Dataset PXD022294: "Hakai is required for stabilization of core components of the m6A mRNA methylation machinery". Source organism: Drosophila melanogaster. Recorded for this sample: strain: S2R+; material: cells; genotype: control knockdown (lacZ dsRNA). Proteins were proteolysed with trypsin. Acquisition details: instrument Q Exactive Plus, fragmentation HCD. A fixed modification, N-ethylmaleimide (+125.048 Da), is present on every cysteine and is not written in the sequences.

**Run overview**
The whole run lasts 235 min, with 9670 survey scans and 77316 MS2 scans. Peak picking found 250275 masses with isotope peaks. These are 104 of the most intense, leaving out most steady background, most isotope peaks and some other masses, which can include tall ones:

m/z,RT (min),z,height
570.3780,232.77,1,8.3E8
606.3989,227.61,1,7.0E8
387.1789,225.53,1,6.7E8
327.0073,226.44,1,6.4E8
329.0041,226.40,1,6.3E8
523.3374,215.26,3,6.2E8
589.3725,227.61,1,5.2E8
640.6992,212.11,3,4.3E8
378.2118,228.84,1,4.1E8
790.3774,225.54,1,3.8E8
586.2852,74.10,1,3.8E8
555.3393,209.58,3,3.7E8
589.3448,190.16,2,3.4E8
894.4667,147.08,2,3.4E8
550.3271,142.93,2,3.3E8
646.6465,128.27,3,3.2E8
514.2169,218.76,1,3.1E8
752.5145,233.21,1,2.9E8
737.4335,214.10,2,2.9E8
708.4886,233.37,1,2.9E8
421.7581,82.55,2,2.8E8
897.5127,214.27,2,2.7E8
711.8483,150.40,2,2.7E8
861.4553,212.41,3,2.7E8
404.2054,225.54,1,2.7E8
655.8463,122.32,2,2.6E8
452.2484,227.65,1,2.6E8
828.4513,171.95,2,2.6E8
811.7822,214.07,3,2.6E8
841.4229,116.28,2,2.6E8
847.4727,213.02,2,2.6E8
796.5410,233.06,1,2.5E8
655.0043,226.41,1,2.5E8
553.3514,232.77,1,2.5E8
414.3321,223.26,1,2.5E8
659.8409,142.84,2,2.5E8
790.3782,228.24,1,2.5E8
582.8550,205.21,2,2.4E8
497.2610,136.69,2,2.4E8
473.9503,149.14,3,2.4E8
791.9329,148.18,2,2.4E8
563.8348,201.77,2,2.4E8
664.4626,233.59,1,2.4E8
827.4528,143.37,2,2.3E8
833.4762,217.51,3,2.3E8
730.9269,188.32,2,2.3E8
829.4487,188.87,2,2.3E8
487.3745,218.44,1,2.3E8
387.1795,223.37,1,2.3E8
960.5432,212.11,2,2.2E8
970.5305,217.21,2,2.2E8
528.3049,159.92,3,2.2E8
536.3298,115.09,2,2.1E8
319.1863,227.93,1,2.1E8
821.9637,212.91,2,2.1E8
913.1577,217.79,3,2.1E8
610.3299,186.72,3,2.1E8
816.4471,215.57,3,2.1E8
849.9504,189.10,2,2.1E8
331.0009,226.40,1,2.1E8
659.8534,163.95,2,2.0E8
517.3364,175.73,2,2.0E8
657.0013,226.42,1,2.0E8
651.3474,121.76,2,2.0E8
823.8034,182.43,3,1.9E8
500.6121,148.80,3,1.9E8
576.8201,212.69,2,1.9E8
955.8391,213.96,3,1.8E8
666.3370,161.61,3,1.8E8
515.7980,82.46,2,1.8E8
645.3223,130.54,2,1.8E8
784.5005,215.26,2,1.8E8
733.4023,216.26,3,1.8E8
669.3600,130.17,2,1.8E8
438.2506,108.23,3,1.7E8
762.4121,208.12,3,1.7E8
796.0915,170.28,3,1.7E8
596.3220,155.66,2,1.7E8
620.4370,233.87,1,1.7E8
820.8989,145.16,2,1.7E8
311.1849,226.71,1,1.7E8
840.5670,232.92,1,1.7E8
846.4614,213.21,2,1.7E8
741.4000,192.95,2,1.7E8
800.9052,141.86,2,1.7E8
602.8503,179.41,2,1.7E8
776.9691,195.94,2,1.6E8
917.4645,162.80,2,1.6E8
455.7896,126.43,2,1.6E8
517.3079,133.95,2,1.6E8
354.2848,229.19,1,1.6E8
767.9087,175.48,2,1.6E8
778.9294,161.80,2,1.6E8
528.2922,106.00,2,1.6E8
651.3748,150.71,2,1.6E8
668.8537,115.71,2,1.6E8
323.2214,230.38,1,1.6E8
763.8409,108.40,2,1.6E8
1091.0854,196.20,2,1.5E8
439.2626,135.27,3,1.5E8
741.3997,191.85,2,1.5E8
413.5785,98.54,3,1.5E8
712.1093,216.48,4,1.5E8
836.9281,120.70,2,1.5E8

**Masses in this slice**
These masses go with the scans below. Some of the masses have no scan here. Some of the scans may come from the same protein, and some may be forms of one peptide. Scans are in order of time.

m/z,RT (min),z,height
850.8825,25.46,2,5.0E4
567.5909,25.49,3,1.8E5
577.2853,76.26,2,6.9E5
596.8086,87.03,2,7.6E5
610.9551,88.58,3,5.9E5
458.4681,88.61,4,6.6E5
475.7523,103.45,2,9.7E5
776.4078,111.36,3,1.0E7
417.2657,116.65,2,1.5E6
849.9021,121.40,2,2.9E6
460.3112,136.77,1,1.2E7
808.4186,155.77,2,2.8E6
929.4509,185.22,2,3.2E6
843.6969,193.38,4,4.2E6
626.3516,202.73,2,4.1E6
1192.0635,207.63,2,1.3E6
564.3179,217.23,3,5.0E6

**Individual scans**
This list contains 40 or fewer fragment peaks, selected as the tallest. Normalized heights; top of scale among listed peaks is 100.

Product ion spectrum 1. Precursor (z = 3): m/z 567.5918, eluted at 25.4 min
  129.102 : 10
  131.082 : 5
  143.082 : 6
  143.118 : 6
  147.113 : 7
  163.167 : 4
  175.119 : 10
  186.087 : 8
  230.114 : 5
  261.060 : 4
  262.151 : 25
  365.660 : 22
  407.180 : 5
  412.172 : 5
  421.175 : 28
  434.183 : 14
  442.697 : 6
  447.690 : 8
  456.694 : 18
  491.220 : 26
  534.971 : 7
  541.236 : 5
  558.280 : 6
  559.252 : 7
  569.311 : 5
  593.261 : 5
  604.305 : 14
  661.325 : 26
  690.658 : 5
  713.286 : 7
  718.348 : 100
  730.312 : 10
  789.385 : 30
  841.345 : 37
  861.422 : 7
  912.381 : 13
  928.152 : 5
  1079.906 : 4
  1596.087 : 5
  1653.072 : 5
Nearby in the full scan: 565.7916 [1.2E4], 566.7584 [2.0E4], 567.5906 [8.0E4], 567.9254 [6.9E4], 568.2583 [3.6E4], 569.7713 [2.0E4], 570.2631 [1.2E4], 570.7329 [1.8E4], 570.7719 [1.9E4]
Rank 1: ASSHSADGQAAGGINDSR (confidence 0.99)
Source protein: Protein furry (fry, Q9VT28)
Ion assignments:
mz,ion
131.082,a2
143.082,AA internal
175.119,y1
186.087,GQ internal
262.151,y2
412.172,b9-H2O²⁺
421.175,b9²⁺
447.690,b10-H2O²⁺
456.694,b10²⁺
491.220,y4
541.236,b6
604.305,y5
661.325,y6
713.286,b8
718.348,y7
789.385,y8
841.345,b9
912.381,b10

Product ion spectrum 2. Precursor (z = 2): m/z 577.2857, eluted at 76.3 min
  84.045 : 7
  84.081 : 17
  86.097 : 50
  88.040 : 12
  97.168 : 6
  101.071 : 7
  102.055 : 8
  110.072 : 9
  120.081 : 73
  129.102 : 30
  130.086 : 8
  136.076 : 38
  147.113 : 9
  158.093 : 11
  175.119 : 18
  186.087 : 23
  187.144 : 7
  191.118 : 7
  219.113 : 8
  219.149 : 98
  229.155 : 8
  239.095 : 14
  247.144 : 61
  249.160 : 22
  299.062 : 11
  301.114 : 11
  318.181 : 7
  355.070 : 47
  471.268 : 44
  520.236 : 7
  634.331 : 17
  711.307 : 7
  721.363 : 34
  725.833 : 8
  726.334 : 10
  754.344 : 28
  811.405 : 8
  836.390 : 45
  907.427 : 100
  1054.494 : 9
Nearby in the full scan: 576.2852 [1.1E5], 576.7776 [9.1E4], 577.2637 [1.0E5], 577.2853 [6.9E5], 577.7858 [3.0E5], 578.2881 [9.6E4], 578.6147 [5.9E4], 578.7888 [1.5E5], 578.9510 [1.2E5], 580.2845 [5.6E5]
Rank 1: VFADSYPQAR (confidence 0.99)
Source protein: Protein furry (fry, Q9VT28)
Ion assignments:
mz,ion
84.045,Imm-Q-NH3
88.040,Imm-D
101.071,Imm-Q
120.081,Imm-F
136.076,Imm-Y
158.093,y1-NH3
175.119,y1
191.118,FA-CO internal
219.113,FA internal
219.149,a2
247.144,b2
318.181,b3
471.268,y4
520.236,b5
634.331,y5
721.363,y6
836.390,y7
907.427,y8
1054.494,y9

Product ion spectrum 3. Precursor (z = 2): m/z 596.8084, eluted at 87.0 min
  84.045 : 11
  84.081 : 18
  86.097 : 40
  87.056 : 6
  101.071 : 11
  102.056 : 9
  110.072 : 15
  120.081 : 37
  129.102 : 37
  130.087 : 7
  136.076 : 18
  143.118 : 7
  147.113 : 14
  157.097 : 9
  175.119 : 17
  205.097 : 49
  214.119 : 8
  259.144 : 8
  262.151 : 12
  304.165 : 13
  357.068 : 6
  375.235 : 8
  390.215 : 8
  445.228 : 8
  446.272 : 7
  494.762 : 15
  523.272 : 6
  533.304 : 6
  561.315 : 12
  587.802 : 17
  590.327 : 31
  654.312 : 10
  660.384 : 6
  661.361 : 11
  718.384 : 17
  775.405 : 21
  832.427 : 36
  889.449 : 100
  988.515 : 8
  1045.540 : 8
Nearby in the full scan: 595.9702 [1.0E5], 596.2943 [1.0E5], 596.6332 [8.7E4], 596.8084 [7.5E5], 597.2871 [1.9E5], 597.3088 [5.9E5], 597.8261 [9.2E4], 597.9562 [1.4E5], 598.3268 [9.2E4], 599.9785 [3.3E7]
Rank 1: FGVGGGGAGSALSR (confidence 0.99)
Source protein: Protein furry (fry, Q9VT28)
Ion assignments:
mz,ion
86.097,Imm-L/I
120.081,Imm-F
129.102,GV-CO internal
157.097,GV internal
175.119,y1
205.097,b2
214.119,GVG internal
262.151,y2
304.165,b3
375.235,y3
445.228,y11²⁺
446.272,y4
494.762,y12²⁺
523.272,y13²⁺
533.304,y5
587.802,precursor-H2O²⁺
590.327,y6
661.361,y7
718.384,y8
775.405,y9
832.427,y10
889.449,y11
988.515,y12
1045.540,y13

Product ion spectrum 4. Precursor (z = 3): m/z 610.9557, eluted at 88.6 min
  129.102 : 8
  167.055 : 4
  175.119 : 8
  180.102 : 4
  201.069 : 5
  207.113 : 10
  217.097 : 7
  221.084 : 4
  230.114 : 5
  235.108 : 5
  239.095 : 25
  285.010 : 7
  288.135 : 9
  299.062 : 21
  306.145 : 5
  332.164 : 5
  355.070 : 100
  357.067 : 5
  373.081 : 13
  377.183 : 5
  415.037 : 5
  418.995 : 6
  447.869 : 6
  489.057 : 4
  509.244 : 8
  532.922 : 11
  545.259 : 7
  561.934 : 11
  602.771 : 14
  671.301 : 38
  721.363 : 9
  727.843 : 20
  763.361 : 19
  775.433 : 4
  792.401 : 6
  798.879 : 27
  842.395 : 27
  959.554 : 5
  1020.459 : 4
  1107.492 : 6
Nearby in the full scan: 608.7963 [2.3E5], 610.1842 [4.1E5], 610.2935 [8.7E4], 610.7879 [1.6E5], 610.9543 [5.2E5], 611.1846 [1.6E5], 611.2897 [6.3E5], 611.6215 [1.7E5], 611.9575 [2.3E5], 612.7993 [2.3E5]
Rank 1: FSAAIHDEAEENWRR (confidence 0.99)
Source protein: Protein furry (fry, Q9VT28)
Ion assignments:
mz,ion
175.119,y1
207.113,a2
217.097,b2-H2O
230.114,SAA internal
235.108,b2
288.135,b3-H2O
306.145,b3
377.183,b4
509.244,y12³⁺
532.922,y13³⁺
545.259,y8²⁺
561.934,y14³⁺
602.771,y9²⁺
671.301,y10²⁺
727.843,y11²⁺
763.361,y12²⁺
798.879,y13²⁺
842.395,y14²⁺

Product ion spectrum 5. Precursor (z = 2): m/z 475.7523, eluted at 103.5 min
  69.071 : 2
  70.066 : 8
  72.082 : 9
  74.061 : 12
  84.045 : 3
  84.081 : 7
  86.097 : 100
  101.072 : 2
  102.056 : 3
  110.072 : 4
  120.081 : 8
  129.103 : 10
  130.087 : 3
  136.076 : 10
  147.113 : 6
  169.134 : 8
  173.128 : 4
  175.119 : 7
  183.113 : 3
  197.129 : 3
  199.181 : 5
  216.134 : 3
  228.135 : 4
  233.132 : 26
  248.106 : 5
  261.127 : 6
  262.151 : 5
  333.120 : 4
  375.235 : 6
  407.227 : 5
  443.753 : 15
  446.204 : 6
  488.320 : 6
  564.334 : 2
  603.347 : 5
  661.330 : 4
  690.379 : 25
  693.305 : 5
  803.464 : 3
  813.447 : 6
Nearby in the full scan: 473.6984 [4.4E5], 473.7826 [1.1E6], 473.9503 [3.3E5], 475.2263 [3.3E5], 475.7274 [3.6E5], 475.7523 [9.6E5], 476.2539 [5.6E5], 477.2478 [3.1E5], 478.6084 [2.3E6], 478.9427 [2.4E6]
Rank 1: M(+15.99)LSDILSR (confidence 0.99)
Source protein: Protein furry (fry, Q9VT28)
Ion assignments:
mz,ion
86.097,Imm-L/I
175.119,y1
197.129,b2-CH4SO
233.132,a2
261.127,b2
262.151,y2
375.235,y3
443.753,precursor-CH4SO²⁺
488.320,y4
603.347,y5
690.379,y6
803.464,y7

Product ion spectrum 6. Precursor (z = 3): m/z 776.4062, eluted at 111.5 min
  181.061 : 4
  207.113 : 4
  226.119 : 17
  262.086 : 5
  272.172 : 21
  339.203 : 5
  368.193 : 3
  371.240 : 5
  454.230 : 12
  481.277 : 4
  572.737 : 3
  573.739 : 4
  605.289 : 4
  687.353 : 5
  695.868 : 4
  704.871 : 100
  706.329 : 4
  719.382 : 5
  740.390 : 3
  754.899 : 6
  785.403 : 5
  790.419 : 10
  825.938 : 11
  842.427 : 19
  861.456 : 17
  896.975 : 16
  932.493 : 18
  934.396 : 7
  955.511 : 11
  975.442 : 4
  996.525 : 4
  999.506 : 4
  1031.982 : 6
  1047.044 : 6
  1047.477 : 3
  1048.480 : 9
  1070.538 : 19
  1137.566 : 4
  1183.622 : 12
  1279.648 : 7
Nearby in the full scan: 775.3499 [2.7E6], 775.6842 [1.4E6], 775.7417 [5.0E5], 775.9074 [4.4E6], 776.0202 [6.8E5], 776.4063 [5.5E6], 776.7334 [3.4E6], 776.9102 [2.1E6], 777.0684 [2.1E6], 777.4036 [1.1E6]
Rank 1: AYTQAAAAAAAAAVTPGSSGNRPPR (confidence 0.90)
Source protein: Protein furry (fry, Q9VT28)
Ion assignments:
mz,ion
207.113,a2
272.172,y2
719.382,y15²⁺
754.899,y16²⁺
790.419,y17²⁺
825.938,y18²⁺
861.456,y19²⁺
896.975,y20²⁺
932.493,y21²⁺
996.525,y22²⁺
1047.044,y23²⁺

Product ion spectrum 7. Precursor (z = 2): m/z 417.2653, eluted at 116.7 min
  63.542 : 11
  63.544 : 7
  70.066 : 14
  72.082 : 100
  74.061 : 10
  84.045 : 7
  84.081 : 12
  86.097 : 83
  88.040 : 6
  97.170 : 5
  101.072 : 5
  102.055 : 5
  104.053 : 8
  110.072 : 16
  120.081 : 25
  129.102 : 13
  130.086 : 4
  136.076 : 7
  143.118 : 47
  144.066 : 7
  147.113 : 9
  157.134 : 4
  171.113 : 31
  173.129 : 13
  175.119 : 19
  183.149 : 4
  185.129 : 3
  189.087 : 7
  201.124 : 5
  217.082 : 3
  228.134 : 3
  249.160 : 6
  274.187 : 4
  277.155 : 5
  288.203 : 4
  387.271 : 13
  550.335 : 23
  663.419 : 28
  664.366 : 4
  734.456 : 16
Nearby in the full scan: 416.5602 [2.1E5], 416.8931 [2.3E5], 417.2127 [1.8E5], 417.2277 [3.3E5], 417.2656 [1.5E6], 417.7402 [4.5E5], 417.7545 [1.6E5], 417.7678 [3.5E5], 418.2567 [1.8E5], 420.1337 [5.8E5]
Rank 1: VALYLVR (confidence 0.99)
Source protein: Protein furry (fry, Q9VT28)
Ion assignments:
mz,ion
72.082,Imm-V
86.097,Imm-L/I
136.076,Imm-Y
143.118,a2
157.134,AL-CO internal
171.113,b2
175.119,y1
185.129,AL internal
249.160,LY-CO internal
274.187,y2
277.155,LY internal
387.271,y3
550.335,y4
663.419,y5
734.456,y6

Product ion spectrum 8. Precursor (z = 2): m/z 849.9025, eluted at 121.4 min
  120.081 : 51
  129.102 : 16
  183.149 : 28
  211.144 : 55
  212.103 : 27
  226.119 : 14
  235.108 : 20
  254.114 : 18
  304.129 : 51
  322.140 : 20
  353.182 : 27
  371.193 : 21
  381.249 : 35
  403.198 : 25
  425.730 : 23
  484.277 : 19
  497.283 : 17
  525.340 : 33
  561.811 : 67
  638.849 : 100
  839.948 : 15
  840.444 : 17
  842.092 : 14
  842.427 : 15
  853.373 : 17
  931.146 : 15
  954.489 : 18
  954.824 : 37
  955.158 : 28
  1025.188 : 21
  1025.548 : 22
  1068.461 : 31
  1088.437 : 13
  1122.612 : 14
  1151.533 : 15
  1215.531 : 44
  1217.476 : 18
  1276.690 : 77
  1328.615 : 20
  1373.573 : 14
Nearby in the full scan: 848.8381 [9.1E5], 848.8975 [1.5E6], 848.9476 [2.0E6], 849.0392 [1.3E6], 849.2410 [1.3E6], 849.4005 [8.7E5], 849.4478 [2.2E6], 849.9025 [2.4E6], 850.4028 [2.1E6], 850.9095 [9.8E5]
Rank 1: SPSVIFSQSSDLM(+15.99)ER (confidence 0.90)
Source protein: Protein furry (fry, Q9VT28)
Ion assignments:
mz,ion
120.081,Imm-F
254.114,b3-H2O
353.182,b4-H2O
371.193,b4
484.277,b5
853.373,y7
1068.461,y9
1151.533,y10-CH4SO
1215.531,y10
1328.615,y11

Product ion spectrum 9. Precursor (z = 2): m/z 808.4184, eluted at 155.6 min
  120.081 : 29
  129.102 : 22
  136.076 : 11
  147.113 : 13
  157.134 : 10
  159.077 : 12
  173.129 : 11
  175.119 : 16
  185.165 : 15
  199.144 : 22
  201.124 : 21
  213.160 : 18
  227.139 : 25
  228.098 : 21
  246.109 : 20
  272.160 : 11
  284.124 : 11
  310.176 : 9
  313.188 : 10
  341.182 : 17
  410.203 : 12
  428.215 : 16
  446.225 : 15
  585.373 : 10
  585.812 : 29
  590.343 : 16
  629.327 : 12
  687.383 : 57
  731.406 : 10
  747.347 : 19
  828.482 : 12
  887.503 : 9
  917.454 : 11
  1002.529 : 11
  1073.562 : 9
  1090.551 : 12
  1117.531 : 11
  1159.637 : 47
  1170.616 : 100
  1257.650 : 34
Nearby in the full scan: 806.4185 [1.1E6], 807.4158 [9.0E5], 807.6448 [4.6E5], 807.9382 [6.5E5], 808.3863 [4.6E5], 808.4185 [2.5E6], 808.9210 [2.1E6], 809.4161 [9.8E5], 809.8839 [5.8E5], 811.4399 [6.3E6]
Rank 1: SASLSPADTVPLSGWK (confidence 0.99)
Source protein: Protein furry (fry, Q9VT28)
Ion assignments:
mz,ion
129.102,y1-H2O
147.113,y1
159.077,b2
173.129,SL-CO internal
201.124,SL internal
228.098,b3-H2O
246.109,b3
272.160,ASL internal
284.124,PAD internal
341.182,b4-H2O
428.215,b5-H2O
446.225,b5
585.812,y11²⁺
629.327,y12²⁺
687.383,y6
887.503,y8
1002.529,y9
1073.562,y10
1170.616,y11
1257.650,y12

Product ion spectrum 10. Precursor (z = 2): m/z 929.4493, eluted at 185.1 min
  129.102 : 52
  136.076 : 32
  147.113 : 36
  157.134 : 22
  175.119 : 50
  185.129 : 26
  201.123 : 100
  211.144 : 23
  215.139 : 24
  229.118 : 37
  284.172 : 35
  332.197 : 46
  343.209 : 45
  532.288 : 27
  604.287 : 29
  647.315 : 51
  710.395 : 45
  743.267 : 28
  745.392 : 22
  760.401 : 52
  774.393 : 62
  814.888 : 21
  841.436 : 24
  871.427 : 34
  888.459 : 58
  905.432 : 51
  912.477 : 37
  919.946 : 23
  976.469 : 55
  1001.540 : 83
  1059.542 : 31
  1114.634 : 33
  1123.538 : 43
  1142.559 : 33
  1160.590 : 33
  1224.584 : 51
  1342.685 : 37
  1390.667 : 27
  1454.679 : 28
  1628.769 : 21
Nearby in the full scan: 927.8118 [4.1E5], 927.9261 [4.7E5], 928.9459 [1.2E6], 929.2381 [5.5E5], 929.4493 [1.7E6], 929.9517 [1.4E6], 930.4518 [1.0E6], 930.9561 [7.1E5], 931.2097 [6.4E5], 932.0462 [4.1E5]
Rank 1: DIDGNCLLQIDTFHK isolated at M+1 (confidence 0.90)
Source protein: Cytoplasmic FMR1-interacting protein (Cyfip, Q9VF87)
Ion assignments:
mz,ion
129.102,y1-H2O
147.113,y1
201.123,a2
229.118,b2
284.172,y2
532.288,y4
647.315,y5
743.267,b6
760.401,y6
814.888,y13²⁺
871.427,y14²⁺
888.459,y7
919.946,precursor-H2O²⁺
1001.540,y8
1114.634,y9
1342.685,y10
1628.769,y13

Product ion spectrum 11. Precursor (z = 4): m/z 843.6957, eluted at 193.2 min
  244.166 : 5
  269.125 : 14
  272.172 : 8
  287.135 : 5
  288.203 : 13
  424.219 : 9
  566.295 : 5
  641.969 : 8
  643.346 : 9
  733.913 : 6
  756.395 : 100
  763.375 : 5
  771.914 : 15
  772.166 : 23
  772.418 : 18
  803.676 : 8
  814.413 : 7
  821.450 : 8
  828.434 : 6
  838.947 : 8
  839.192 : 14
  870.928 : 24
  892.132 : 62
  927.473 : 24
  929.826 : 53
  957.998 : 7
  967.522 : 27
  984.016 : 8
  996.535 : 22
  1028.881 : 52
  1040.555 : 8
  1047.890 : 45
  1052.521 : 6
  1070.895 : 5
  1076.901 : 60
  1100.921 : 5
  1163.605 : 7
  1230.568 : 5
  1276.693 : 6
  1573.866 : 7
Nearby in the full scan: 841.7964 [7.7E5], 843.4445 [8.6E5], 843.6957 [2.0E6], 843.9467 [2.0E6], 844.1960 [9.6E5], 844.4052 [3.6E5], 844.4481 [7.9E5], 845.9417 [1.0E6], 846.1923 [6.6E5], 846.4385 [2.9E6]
Rank 1: AASGPSILPRPEDILINDPELRQEENVELR isolated at M+1 (confidence 0.99)
Source protein: Protein furry (fry, Q9VT28)
Ion assignments:
mz,ion
269.125,b4-H2O
287.135,b4
288.203,y2
566.295,b7-H2O
643.346,y10²⁺
756.395,y12²⁺
838.947,precursor-H2O⁴⁺
839.192,precursor-NH3⁴⁺
870.928,y14²⁺
892.132,y22³⁺
927.473,y15²⁺
929.826,y23³⁺
967.522,y24³⁺
984.016,y16²⁺
996.535,y25³⁺
1028.881,y26³⁺
1040.555,y17²⁺
1047.890,y27³⁺
1076.901,y28³⁺

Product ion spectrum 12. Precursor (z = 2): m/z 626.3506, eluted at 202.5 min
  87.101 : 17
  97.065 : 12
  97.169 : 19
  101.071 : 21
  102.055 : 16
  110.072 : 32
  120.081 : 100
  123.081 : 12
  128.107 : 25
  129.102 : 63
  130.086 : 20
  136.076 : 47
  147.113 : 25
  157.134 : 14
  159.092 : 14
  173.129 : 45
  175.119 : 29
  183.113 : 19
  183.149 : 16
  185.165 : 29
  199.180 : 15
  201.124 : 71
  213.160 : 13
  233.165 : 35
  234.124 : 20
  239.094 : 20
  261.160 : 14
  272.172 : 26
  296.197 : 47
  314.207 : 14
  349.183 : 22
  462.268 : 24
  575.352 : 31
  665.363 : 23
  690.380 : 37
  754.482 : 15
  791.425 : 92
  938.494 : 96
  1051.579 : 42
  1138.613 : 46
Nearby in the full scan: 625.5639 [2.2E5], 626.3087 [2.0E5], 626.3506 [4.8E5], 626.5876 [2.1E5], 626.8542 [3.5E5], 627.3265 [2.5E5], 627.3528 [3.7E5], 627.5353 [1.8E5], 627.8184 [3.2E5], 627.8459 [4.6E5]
Rank 1: ISLFTDLLSSR (confidence 0.99)
Source protein: Protein furry (fry, Q9VT28)
Ion assignments:
mz,ion
120.081,Imm-F
173.129,a2
175.119,y1
183.113,b2-H2O
201.124,b2
233.165,LF-CO internal
261.160,LF internal
296.197,b3-H2O
314.207,b3
349.183,y3
462.268,y4
575.352,y5
690.380,y6
791.425,y7
938.494,y8
1051.579,y9
1138.613,y10

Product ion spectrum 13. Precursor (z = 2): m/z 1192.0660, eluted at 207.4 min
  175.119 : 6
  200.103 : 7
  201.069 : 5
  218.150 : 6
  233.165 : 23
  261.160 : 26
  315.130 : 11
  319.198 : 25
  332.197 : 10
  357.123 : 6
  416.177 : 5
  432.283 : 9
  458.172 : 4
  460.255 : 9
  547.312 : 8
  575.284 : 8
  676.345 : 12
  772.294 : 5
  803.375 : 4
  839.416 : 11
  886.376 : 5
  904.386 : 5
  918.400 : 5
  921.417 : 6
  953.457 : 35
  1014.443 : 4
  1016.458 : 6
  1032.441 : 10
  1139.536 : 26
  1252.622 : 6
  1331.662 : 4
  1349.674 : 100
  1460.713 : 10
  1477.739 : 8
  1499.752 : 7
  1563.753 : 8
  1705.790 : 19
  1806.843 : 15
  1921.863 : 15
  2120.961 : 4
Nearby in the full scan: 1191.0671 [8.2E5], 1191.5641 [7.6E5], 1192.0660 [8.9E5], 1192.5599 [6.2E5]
Rank 1: FLAQDTCQPLWNYEDITAK isolated at M+2 (confidence 0.99)
Source protein: Protein furry (fry, Q9VT28)
Ion assignments:
mz,ion
200.103,AQ internal
218.150,y2
233.165,a2
261.160,b2
315.130,AQD internal
319.198,y3
332.197,b3
357.123,CQ internal
416.177,AQDT internal
432.283,y4
458.172,TCQ internal
460.255,b4
547.312,y5
575.284,b5
676.345,y6
803.375,PLWNYE internal
839.416,y7
886.376,b7-H2O
904.386,b7
953.457,y8
1014.443,b8-H2O
1016.458,y16-H2O²⁺
1032.441,b8
1139.536,y9
1252.622,y10
1331.662,y11-H2O
1349.674,y11
1460.713,y12-NH3
1477.739,y12
1806.843,y14
1921.863,y15
2120.961,y17

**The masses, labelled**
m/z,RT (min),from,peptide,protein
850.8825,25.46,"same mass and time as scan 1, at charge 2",ASSHSADGQAAGGINDSR,fry
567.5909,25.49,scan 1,ASSHSADGQAAGGINDSR,fry
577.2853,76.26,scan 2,VFADSYPQAR,fry
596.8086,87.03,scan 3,FGVGGGGAGSALSR,fry
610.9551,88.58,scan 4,FSAAIHDEAEENWRR,fry
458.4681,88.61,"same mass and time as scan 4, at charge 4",FSAAIHDEAEENWRR,fry
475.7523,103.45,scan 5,M(+15.99)LSDILSR,fry
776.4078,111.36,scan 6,AYTQAAAAAAAAAVTPGSSGNRPPR,fry
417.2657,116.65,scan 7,VALYLVR,fry
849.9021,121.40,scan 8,SPSVIFSQSSDLM(+15.99)ER,fry
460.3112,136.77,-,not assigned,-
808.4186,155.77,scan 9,SASLSPADTVPLSGWK,fry
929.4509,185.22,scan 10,DIDGNCLLQIDTFHK isolated at M+1,Cyfip
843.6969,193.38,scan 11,AASGPSILPRPEDILINDPELRQEENVELR isolated at M+1,fry
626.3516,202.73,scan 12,ISLFTDLLSSR,fry
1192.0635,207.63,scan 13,FLAQDTCQPLWNYEDITAK isolated at M+2,fry
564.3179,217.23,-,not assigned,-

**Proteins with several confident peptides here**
- Scans 1, 2, 3, 4, 5, 6, 7, 8, 9, 11, 12 and 13: 12 peptides of Protein furry (fry, Q9VT28). These scans cover residues 1790-1796, 1837-1854, 1889-1913, 1920-1949, 2197-2215, 2235-2244, 2284-2291, 2416-2429, 2849-2864, 2893-2907, 3092-3106 and 3160-3170 of its 3479 residues.